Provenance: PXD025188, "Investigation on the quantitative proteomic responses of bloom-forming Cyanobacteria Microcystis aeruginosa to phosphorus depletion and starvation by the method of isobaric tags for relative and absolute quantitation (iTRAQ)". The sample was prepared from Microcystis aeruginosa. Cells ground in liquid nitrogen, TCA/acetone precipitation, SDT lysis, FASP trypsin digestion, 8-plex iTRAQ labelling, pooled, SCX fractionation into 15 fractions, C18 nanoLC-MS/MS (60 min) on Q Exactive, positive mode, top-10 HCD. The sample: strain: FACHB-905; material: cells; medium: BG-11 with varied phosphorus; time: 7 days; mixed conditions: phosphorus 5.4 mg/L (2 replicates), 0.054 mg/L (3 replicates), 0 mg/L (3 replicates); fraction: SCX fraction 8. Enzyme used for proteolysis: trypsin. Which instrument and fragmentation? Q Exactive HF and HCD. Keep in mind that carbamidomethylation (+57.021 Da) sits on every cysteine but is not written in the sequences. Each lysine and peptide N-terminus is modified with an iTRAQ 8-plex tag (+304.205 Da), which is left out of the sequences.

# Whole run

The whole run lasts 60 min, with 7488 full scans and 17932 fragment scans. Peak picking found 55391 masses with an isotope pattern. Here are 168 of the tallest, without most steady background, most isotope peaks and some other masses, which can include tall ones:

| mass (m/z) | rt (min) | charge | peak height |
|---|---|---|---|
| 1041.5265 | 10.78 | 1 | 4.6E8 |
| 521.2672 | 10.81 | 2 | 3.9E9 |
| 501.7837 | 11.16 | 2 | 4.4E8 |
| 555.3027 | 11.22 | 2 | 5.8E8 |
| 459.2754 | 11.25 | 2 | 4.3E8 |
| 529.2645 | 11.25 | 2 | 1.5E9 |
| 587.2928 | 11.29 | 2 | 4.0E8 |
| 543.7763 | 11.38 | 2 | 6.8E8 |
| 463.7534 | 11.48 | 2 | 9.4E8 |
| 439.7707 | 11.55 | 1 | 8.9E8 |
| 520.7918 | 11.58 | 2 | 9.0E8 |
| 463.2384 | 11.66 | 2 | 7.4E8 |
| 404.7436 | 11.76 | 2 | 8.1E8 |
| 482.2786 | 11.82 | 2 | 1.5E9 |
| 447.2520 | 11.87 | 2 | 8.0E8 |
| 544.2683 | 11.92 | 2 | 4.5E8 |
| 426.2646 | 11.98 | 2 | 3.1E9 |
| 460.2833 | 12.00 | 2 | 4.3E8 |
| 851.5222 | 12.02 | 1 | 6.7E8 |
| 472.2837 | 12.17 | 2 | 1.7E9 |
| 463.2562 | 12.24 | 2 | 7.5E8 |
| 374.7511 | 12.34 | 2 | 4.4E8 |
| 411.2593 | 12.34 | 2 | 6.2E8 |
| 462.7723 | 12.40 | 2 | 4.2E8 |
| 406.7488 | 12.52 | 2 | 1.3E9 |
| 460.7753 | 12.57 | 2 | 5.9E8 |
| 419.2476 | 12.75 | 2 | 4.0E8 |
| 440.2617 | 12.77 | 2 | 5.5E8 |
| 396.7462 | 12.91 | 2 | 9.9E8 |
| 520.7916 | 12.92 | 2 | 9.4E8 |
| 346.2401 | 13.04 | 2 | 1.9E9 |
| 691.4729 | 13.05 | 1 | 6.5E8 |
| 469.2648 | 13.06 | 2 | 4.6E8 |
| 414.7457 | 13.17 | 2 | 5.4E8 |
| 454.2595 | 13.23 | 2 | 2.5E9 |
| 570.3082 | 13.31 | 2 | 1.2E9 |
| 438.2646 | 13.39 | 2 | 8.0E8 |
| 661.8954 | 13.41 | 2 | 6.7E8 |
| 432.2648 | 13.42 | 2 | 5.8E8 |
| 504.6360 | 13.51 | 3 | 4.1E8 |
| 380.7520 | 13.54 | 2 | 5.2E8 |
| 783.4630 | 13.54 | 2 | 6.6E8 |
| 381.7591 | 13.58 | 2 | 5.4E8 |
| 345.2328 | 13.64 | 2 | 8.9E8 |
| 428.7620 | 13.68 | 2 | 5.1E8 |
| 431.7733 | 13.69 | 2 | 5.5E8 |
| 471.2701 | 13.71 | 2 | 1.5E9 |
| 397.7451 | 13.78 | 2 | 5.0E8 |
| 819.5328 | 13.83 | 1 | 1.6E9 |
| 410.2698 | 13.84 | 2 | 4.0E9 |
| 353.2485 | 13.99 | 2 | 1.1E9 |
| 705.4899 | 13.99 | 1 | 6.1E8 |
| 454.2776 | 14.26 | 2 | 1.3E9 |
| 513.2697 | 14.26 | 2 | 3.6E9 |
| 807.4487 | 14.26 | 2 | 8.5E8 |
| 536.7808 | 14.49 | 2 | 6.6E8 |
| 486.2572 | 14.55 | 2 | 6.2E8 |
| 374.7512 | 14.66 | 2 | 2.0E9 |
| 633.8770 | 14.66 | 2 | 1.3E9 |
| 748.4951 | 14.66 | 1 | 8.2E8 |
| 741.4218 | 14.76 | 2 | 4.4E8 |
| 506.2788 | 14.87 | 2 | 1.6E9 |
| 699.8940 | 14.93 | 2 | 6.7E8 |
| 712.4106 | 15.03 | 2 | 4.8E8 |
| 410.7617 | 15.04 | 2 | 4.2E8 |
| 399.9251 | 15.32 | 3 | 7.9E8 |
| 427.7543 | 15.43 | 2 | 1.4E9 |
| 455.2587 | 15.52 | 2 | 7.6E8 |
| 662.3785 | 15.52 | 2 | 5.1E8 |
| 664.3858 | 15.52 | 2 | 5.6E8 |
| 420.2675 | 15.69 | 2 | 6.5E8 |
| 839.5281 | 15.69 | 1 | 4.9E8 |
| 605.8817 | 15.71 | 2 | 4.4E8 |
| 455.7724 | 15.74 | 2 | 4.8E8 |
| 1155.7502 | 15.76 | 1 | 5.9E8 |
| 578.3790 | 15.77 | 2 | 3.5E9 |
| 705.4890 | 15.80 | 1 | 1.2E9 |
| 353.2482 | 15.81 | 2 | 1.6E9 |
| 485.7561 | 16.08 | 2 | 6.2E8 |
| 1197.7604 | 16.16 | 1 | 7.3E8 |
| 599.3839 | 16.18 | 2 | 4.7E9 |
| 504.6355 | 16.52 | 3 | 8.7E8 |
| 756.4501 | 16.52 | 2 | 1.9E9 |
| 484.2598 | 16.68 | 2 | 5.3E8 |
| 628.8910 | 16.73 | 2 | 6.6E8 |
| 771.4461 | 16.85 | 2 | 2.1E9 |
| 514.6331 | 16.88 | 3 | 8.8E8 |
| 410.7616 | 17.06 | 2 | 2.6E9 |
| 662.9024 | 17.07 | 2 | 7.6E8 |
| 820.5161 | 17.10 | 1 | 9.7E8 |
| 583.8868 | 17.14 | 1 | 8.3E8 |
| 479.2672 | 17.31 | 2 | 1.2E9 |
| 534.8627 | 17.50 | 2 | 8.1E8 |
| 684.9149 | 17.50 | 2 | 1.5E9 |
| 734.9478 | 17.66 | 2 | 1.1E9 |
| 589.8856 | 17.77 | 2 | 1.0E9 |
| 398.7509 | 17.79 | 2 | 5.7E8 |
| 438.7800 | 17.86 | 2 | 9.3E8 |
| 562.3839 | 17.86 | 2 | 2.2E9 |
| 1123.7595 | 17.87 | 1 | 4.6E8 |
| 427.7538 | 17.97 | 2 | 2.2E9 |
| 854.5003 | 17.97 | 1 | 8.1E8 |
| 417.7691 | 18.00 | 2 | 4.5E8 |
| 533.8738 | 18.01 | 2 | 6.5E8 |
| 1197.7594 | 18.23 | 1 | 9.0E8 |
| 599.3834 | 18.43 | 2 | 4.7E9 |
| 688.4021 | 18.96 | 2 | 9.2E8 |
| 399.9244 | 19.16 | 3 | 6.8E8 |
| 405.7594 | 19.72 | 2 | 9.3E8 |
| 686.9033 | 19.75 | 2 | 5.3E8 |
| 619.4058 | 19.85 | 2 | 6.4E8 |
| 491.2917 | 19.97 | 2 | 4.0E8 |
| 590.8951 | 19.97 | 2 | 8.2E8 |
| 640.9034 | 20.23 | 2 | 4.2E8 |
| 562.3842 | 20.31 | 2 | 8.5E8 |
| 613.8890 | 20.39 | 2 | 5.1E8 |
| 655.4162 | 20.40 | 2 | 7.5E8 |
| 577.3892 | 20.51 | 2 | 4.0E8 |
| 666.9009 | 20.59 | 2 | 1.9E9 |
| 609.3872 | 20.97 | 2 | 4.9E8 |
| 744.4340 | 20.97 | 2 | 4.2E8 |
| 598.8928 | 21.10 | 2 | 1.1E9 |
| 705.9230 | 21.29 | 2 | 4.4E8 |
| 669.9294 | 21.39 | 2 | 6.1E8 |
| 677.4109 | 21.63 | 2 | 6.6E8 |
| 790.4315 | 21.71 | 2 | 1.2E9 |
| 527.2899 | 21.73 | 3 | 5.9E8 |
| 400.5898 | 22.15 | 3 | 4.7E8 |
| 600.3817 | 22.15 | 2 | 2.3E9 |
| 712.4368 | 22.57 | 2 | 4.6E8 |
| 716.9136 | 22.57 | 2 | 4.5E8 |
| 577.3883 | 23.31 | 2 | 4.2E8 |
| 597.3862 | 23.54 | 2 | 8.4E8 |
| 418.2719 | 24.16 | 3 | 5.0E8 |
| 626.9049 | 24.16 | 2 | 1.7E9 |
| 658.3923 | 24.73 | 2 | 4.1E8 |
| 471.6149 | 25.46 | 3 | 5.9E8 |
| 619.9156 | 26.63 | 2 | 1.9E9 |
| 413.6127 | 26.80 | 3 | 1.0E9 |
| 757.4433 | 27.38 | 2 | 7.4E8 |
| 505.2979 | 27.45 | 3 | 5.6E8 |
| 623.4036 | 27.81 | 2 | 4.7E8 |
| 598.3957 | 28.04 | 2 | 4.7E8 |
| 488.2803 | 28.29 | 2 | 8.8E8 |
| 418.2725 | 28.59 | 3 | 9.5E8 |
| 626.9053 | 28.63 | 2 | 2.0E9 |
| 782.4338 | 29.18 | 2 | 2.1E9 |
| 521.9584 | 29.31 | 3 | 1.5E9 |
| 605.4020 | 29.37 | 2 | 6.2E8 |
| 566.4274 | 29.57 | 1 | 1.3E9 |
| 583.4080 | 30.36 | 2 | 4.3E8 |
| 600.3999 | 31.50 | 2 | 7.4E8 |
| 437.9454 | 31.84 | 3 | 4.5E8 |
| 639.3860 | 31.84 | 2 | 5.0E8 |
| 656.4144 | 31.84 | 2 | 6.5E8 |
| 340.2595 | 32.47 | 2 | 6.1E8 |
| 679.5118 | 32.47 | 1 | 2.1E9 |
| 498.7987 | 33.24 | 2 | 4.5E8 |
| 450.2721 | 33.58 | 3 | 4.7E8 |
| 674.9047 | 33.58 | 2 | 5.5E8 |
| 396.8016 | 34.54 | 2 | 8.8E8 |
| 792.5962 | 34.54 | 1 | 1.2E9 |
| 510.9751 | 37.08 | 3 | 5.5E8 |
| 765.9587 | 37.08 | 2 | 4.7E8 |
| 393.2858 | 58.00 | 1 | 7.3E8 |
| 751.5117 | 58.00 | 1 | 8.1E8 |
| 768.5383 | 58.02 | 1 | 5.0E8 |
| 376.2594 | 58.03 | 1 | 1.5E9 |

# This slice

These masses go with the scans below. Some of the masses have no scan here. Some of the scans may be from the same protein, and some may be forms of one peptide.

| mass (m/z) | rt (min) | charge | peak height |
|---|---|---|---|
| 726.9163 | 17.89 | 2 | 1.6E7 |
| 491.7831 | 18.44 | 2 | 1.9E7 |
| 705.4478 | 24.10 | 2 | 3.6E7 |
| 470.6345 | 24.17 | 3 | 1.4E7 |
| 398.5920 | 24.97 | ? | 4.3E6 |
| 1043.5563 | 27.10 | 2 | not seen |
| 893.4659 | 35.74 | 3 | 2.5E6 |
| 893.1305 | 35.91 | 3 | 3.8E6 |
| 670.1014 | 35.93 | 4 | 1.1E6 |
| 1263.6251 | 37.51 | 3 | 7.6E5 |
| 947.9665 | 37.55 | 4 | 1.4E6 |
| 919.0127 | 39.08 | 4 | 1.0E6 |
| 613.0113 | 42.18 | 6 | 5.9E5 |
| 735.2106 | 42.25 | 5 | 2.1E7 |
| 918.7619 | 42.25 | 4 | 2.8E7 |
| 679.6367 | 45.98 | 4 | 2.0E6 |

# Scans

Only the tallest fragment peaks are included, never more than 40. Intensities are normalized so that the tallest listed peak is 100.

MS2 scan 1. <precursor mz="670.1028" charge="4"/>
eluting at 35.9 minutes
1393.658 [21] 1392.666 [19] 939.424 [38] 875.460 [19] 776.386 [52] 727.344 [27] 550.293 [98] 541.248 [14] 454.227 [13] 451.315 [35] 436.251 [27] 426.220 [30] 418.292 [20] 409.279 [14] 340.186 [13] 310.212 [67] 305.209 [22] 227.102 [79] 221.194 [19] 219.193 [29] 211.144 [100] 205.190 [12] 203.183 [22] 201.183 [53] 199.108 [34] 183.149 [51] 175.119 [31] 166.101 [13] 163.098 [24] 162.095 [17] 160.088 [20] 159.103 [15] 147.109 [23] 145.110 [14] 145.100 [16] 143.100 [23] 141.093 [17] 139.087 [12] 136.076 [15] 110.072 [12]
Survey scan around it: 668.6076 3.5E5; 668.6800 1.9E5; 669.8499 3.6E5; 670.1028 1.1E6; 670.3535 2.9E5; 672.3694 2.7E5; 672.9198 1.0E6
Peak assignments: y1 +R 175.119 | y3 +NH 426.220 | y4 +D 541.248 | y6 +SV 727.344 | y8 +PD 939.424 | y12 1392.666 | b1 +M 436.251 | b2 +N 550.293 | b4 +PE 776.386 | b5 +V 875.460 | internal VPL 310.212 | internal PEI 340.186 | internal VPLV 409.279 | internal PEIN 454.227 | imm(H) 110.072 | whole tag 305.209 | y12 M+1 1393.658
Candidate: MNPEVPLVVPEINPDSVDNHR as its M+2 isotope
Certainty: 98%
Protein: Aspartate-semialdehyde dehydrogenase (asd, B0JL92)

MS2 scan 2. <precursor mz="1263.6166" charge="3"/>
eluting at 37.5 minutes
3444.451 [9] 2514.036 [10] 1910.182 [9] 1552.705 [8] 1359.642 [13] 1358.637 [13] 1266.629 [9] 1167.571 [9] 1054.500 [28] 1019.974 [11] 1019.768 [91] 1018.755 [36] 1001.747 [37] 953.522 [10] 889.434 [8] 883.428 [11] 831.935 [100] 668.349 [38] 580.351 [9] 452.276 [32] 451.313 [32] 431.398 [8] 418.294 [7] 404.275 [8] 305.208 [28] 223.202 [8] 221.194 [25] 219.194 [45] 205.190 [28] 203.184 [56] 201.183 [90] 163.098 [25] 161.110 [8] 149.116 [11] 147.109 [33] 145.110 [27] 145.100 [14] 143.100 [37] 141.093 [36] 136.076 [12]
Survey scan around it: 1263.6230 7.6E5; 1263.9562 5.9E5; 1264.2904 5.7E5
Peak assignments: y1 +K 451.313 | y2 +E 580.351 | y11++ 831.935 | y12++ +N(deam) 889.434 | b1 +F 452.276 | b3 +TD 668.349 | b5 +SQ 883.428 | b7 +GN 1054.500 | b8 +I 1167.571 | b9 +V 1266.629 | y21-H2O++ 1358.637 | imm(Y) 136.076 | whole tag 305.208
Candidate: FTDSQGNIVADNLSEDN(deam)YRDYIGESVEK as its M+1 isotope
Certainty: 75%
Other contenders: FTDSQGNIVADNLSEDNYRDYIGESVEK as its M+2 isotope, probability 10%; FTDSQGNIVADN(deam)LSEDNYRDYIGESVEK as its M+1 isotope, probability 5%
Protein: Bidirectional hydrogenase hydrogenase subunit (hoxH, B0JU55)

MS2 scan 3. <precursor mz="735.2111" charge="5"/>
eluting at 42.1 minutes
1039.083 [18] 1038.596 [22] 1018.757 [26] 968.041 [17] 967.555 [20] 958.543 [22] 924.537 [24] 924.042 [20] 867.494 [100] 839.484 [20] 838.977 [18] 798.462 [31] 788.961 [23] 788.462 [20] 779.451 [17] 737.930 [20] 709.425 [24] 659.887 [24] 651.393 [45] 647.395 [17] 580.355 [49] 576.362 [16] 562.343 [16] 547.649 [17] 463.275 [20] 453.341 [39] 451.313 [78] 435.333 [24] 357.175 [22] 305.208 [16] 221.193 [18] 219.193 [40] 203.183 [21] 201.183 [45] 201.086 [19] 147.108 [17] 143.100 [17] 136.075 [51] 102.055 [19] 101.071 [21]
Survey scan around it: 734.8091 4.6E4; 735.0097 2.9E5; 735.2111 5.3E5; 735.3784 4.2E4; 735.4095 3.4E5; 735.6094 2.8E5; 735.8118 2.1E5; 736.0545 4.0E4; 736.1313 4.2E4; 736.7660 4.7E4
Peak assignments: y1 +K 451.313 | y2 +E 580.355 | y3 +A 651.393 | y4 +F 798.462 | b2 +SA 463.275 | b3 +I 576.362 | b4 +A 647.395 | b6 +YG 867.494 | b10++ 659.887 | b11++ +V 709.425 | b12++ +G 737.930 | b13++ +T 788.462 | b14++ +T 838.977 | b16++ +GL 924.042 | b17++ +S 967.555 | b19++ +AA 1038.596 | y2-H2O 562.343 | b13-H2O++ 779.451 | b17-H2O++ 958.543 | a6 839.484 | internal AE 201.086 | internal LQD 357.175 | imm(Q) 101.071 | imm(E) 102.055 | imm(Y) 136.075 | whole tag 305.208 | b13++ M+1 788.961 | b16++ M+1 924.537
Candidate: SAIAYGVRPVVGTTGLSAAQLQDLAEFAEK as its M+1 isotope
Certainty: 95%
Protein: 4-hydroxy-tetrahydrodipicolinate reductase (dapB, B0JU93)

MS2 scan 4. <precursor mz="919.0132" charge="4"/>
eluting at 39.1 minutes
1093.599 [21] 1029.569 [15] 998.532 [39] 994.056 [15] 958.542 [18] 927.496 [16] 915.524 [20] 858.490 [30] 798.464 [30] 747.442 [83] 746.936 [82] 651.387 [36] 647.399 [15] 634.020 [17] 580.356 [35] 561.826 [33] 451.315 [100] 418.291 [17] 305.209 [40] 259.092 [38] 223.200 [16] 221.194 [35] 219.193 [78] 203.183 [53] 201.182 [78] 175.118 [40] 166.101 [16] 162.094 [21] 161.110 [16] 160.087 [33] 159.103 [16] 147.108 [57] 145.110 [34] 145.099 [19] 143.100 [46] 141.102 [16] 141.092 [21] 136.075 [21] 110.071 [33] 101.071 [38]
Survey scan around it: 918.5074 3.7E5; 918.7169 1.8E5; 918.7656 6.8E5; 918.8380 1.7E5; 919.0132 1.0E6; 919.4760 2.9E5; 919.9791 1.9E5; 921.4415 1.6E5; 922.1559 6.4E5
Peak assignments: y1 +K 451.315 | y2 +E 580.356 | y3 +A 651.387 | y4 +F 798.464 | y5 +E 927.496 | y6 +A 998.532 | b4 647.399 | b8++ 561.826 | y7-H2O 1093.599 | b15-H2O++ 858.490 | b16-NH3++ 915.524 | b17-H2O++ 958.542 | b18-H2O++ 994.056 | b19-H2O++ 1029.569 | imm(Q) 101.071 | imm(Y) 136.075 | whole tag 305.209
Candidate: SAIAYGVRPVVGTTGLSAAQLQDLAEFAEK as its M+2 isotope
Certainty: 85%
Protein: 4-hydroxy-tetrahydrodipicolinate reductase (dapB, B0JU93)

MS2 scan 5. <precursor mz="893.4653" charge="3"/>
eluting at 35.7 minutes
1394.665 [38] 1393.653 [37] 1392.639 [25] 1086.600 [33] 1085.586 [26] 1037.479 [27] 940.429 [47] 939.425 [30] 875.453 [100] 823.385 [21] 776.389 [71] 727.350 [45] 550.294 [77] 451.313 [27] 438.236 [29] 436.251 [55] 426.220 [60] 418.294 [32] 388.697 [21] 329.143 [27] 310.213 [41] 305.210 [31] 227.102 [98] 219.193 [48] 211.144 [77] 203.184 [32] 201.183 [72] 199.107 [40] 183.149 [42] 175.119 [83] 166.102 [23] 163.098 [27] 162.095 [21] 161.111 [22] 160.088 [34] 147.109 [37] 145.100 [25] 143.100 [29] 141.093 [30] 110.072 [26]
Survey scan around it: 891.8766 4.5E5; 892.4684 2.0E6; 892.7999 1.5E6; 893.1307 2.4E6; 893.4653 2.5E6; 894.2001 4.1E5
Peak assignments: y1 +R 175.119 | y3 +NH 426.220 | y6 +SVD 727.350 | y8 +PD 939.425 | y12 1392.639 | b1 +M 436.251 | b2 +N 550.294 | b4 +PE 776.389 | b5 +V 875.453 | b7 +PL 1085.586 | internal VPL 310.213 | internal VDN 329.143 | imm(H) 110.072 | whole tag 305.210 | y8 M+1 940.429 | y12 M+1 1393.653 | y12 M+2 1394.665
Candidate: MNPEVPLVVPEINPDSVDNHR as its M+3 isotope
Certainty: 99%
Protein: Aspartate-semialdehyde dehydrogenase (asd, B0JL92)

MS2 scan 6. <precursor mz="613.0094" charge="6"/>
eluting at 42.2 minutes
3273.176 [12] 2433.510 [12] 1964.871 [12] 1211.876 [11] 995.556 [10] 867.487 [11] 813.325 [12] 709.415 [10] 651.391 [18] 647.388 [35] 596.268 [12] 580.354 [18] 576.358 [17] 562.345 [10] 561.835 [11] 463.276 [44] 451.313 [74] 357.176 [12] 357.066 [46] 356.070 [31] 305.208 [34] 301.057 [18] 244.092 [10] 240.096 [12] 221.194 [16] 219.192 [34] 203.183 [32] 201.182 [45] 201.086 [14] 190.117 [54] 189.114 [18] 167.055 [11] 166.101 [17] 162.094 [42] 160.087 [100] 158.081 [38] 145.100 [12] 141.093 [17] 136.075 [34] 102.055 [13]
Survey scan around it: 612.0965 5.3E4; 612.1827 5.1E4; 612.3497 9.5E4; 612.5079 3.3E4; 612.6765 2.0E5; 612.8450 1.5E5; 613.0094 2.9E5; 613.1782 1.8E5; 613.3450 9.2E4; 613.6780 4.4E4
Peak assignments: y1 +K 451.313 | y2 +E 580.354 | y3 +A 651.391 | b2 +SA 463.276 | b3 +I 576.358 | b4 +A 647.388 | b6 +YG 867.487 | b11++ 709.415 | y2-H2O 562.345 | imm(E) 102.055 | imm(Y) 136.075 | whole tag 305.208
Candidate: SAIAYGVRPVVGTTGLSAAQLQDLAEFAEK as its M+2 isotope
Certainty: 85%
Protein: 4-hydroxy-tetrahydrodipicolinate reductase (dapB, B0JU93)

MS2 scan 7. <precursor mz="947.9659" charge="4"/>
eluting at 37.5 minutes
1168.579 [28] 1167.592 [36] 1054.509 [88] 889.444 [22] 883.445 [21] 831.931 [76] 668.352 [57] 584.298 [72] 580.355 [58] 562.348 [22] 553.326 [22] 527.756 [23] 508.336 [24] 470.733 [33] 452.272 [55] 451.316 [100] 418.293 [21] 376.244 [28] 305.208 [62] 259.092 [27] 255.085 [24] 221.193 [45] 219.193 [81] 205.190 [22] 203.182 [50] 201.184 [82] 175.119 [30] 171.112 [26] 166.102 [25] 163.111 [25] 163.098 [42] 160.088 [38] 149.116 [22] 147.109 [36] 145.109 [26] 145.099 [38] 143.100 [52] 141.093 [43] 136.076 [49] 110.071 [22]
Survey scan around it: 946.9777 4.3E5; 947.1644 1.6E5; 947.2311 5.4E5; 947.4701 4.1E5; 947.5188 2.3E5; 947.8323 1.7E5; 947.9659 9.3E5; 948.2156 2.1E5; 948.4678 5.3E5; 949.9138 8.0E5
Peak assignments: y1 +K 451.316 | y2 +E 580.355 | y11++ 831.931 | y12++ +N(deam) 889.444 | b2 +FT 553.326 | b3 +D 668.352 | b5 +SQ 883.445 | b7 +GN 1054.509 | b8 +I 1167.592 | y2-H2O 562.348 | imm(Y) 136.076 | whole tag 305.208
Candidate: FTDSQGNIVADNLSEDN(deam)YRDYIGESVEK as its M+1 isotope
Certainty: 85%
Protein: Bidirectional hydrogenase hydrogenase subunit (hoxH, B0JU55)

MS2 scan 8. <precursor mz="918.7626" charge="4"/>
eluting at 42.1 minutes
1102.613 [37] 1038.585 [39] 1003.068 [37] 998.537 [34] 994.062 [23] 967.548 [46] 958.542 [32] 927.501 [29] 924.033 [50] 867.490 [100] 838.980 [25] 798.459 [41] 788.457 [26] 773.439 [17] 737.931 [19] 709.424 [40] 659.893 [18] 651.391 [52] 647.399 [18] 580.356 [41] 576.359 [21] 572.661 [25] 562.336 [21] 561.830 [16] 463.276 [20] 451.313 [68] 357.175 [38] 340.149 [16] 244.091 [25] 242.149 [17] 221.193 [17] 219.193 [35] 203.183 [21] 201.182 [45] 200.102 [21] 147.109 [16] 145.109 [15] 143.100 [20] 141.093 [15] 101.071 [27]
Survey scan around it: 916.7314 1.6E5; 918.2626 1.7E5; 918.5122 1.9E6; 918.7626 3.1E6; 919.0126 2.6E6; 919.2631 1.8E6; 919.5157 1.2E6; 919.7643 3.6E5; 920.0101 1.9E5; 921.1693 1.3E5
Peak assignments: y1 +K 451.313 | y2 +E 580.356 | y3 +A 651.391 | y4 +F 798.459 | y5 +E 927.501 | y6 +A 998.537 | b2 +SA 463.276 | b3 +I 576.359 | b4 +A 647.399 | b6 +YG 867.490 | b8++ +VR 561.830 | b10++ +PV 659.893 | b11++ +V 709.424 | b12++ +G 737.931 | b13++ +T 788.457 | b14++ +T 838.980 | b16++ +GL 924.033 | b17++ +S 967.548 | b18++ +A 1003.068 | b19++ +A 1038.585 | b20++ +Q 1102.613 | b17-H2O++ 958.542 | b18-H2O++ 994.062 | internal AQ 200.102 | internal QL 242.149 | internal QD 244.091 | internal LQD 357.175 | imm(Q) 101.071 | b8++ M+1 562.336
Candidate: SAIAYGVRPVVGTTGLSAAQLQDLAEFAEK as its M+1 isotope
Certainty: 98%
Protein: 4-hydroxy-tetrahydrodipicolinate reductase (dapB, B0JU93)

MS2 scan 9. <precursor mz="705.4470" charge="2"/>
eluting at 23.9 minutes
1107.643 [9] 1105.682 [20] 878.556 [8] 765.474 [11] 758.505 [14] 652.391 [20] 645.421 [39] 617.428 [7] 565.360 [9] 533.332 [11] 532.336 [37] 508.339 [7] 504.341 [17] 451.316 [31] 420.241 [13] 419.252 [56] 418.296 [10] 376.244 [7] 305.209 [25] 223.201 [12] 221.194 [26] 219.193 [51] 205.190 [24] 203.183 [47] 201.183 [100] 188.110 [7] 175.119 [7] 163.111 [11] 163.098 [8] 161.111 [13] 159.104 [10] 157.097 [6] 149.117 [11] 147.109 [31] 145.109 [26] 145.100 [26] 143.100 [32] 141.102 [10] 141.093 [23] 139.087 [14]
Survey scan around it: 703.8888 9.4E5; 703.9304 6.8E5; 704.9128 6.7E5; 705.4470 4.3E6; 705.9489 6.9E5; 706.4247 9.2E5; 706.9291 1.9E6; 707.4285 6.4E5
Peak assignments: y1 +K 451.316 | y2 +N 565.360 | y3 +S 652.391 | y4 +I 765.474 | y5 +L 878.556 | b1 +N 419.252 | b2 +L 532.336 | b3 +L 645.421 | b4 +I 758.505 | a2 504.341 | a3 617.428 | whole tag 305.209
Candidate: NLLISNK
Certainty: 99%
Protein: Fe-S cluster assembly protein (sufD, B0JGC4)

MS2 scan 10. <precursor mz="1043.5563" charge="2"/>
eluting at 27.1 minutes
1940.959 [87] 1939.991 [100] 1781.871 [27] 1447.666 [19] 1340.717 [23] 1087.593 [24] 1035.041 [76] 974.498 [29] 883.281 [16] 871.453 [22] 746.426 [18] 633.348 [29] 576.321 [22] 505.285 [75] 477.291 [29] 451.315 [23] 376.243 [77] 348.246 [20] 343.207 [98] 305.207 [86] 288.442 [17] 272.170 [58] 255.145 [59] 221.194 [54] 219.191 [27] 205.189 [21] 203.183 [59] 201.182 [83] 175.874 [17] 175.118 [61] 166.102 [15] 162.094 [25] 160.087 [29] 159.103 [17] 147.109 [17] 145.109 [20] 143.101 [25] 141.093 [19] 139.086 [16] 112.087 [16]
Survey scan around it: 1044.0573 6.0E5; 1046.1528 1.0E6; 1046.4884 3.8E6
Peak assignments: y1 +R 175.118 | y2 +P 272.170 | y3 +A 343.207 | y9 871.453 | b1 +A 376.243 | b2 +E 505.285 | b3 +A 576.321 | b4 +G 633.348 | b5 +I 746.426 | b7 +NN 974.498 | b8 +L 1087.593 | y2-NH3 255.145 | a1 348.246 | a2 477.291 | prec-NH3++ 1035.041 | imm(R-NH3) 112.087 | whole tag 305.207
Candidate: AEAGINNLQGVGVSEAPR
Certainty: 99%
Protein: Bidirectional hydrogenase hydrogenase subunit (hoxH, B0JU55)

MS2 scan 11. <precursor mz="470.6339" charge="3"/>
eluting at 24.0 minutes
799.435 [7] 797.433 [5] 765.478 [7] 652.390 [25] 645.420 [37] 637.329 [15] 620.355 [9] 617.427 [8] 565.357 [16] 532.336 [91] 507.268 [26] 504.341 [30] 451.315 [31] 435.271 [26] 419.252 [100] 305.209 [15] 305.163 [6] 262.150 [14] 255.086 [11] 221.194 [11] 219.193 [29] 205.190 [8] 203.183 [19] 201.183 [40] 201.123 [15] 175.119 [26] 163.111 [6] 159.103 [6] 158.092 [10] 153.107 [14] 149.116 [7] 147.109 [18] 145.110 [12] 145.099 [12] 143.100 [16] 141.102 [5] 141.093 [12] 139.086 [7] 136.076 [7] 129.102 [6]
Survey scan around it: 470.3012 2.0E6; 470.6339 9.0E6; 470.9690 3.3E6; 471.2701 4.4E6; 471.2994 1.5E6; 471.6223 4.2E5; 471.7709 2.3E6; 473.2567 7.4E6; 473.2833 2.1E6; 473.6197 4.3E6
Same neutral mass as scan 9, in a different charge state and at about the same time. Shared peaks include that scan's b1, b2, b3, y1, y2, y3 and y4.
Peak assignments: y1 +K 451.315 | y2 +N 565.357 | y3 +S 652.390 | y4 +I 765.478 | b1 +N 419.252 | b2 +L 532.336 | b3 +L 645.420 | a2 504.341 | a3 617.427 | internal IS 201.123 | whole tag 305.209
Candidate: NLLISNK
Certainty: 99%
Protein: Fe-S cluster assembly protein (sufD, B0JGC4)

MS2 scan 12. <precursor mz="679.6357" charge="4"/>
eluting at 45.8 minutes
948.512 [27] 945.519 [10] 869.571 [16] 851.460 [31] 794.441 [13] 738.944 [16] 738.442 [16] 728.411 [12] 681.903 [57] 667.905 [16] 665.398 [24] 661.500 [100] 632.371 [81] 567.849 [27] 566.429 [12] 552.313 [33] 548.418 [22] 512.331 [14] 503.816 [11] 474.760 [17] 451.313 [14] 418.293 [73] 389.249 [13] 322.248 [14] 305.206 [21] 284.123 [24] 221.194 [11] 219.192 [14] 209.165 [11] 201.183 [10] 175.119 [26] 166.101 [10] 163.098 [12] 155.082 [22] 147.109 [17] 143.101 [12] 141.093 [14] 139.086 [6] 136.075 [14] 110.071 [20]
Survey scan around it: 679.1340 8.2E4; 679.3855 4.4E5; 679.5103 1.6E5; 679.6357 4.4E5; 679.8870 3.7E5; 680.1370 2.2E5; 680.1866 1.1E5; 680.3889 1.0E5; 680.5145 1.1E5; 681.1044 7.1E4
Peak assignments: y1 +R 175.119 | y3 +TL 389.249 | y4 +Y 552.313 | y5 +I 665.398 | y6 +E 794.441 | y7 +G 851.460 | y8 +P 948.512 | y8++ 474.760 | b1 +L 418.293 | b6 869.571 | b7++ +H 503.816 | b8++ +Q 567.849 | b9++ +E 632.371 | b10++ +V 681.903 | b11++ +I 738.442 | internal PG 155.082 | internal PGE 284.123 | imm(H) 110.071 | imm(Y) 136.075 | b11++ M+1 738.944
Candidate: LPGLIAHQEVIFGSPGEIYTLR as its M+1 isotope
Certainty: 99%
Protein: 4-hydroxy-tetrahydrodipicolinate reductase (dapB, B0JU93)

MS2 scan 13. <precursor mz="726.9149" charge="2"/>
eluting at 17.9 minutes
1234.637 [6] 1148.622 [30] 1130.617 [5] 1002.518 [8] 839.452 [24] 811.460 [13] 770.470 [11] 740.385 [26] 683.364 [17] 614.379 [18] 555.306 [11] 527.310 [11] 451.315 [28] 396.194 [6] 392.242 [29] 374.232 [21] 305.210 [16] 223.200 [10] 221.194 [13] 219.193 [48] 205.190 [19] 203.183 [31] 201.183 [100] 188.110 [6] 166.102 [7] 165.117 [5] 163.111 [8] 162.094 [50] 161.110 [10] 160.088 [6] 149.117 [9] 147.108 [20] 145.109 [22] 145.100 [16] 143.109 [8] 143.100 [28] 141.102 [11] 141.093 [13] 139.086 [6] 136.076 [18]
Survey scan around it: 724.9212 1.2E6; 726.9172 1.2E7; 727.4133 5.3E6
Peak assignments: y1 +K 451.315 | y2 +Y 614.379 | y4 +GV 770.470 | b1 +S 392.242 | b2 +Y 555.306 | b3 +Q 683.364 | b4 +G 740.385 | b5 +V 839.452 | b6 +Y 1002.518 | a2 527.310 | a5 811.460 | imm(Y) 136.076 | whole tag 305.210
Candidate: SYQGVYK
Certainty: 99%
Protein: Protein GrpE (grpE, B0JN66)

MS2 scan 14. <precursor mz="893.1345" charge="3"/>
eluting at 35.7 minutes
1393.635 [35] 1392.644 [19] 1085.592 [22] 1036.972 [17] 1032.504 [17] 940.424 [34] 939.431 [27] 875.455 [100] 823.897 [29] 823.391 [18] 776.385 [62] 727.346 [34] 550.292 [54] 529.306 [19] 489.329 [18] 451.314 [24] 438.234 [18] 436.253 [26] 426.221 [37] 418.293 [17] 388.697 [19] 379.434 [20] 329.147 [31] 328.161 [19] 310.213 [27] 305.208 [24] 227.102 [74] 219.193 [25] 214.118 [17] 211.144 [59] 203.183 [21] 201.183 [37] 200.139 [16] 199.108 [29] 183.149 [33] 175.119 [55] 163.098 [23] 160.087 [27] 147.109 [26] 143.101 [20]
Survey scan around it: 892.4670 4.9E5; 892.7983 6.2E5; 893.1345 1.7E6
Peak assignments: y1 +R 175.119 | y3 +NH 426.221 | y6 +SVD 727.346 | y8 +PD 939.431 | y12 1392.644 | b1 +M 436.253 | b2 +N 550.292 | b4 +PE 776.385 | b5 +V 875.455 | b7 +PL 1085.592 | internal VPL 310.213 | internal VDN 329.147
Candidate: MNPEVPLVVPEINPDSVDNHR as its M+2 isotope
Certainty: 98%
Protein: Aspartate-semialdehyde dehydrogenase (asd, B0JL92)

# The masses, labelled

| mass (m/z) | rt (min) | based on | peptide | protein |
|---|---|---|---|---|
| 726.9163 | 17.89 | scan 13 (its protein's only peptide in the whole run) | SYQGVYK | grpE (rests on one peptide) |
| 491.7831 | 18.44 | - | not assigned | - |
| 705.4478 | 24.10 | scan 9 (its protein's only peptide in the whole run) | NLLISNK | sufD (rests on one peptide) |
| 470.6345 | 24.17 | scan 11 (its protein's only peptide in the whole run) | NLLISNK | sufD (rests on one peptide) |
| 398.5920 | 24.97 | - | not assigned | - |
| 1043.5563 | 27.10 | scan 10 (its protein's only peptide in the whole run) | AEAGINNLQGVGVSEAPR | hoxH (rests on one peptide) |
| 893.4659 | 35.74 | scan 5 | MNPEVPLVVPEINPDSVDNHR as its M+3 isotope | asd |
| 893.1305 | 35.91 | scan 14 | MNPEVPLVVPEINPDSVDNHR as its M+2 isotope | asd |
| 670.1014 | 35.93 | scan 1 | MNPEVPLVVPEINPDSVDNHR as its M+2 isotope | asd |
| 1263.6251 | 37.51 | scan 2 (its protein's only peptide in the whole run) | FTDSQGNIVADNLSEDN(deam)YRDYIGESVEK as its M+1 isotope (uncertain) | hoxH (rests on one peptide) |
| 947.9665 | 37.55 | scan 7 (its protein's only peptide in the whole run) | FTDSQGNIVADNLSEDN(deam)YRDYIGESVEK as its M+1 isotope | hoxH (rests on one peptide) |
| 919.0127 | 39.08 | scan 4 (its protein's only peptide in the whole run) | SAIAYGVRPVVGTTGLSAAQLQDLAEFAEK as its M+2 isotope | dapB (rests on one peptide) |
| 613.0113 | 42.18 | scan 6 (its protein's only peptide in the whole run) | SAIAYGVRPVVGTTGLSAAQLQDLAEFAEK as its M+2 isotope | dapB (rests on one peptide) |
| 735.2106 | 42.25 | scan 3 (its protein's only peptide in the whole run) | SAIAYGVRPVVGTTGLSAAQLQDLAEFAEK as its M+1 isotope | dapB (rests on one peptide) |
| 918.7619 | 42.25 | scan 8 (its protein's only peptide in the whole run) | SAIAYGVRPVVGTTGLSAAQLQDLAEFAEK as its M+1 isotope | dapB (rests on one peptide) |
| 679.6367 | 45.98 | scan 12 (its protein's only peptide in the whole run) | LPGLIAHQEVIFGSPGEIYTLR as its M+1 isotope | dapB (rests on one peptide) |

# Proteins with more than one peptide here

- Scans 2, 7 and 10: 2 peptides of Bidirectional hydrogenase hydrogenase subunit (hoxH, B0JU55). These scans cover residues 243-270 and 360-377 of its 474 residues.
- Scans 3, 4, 6, 8 and 12: 2 peptides of 4-hydroxy-tetrahydrodipicolinate reductase (dapB, B0JU93). These scans cover residues 98-127 and 221-242 of its 276 residues.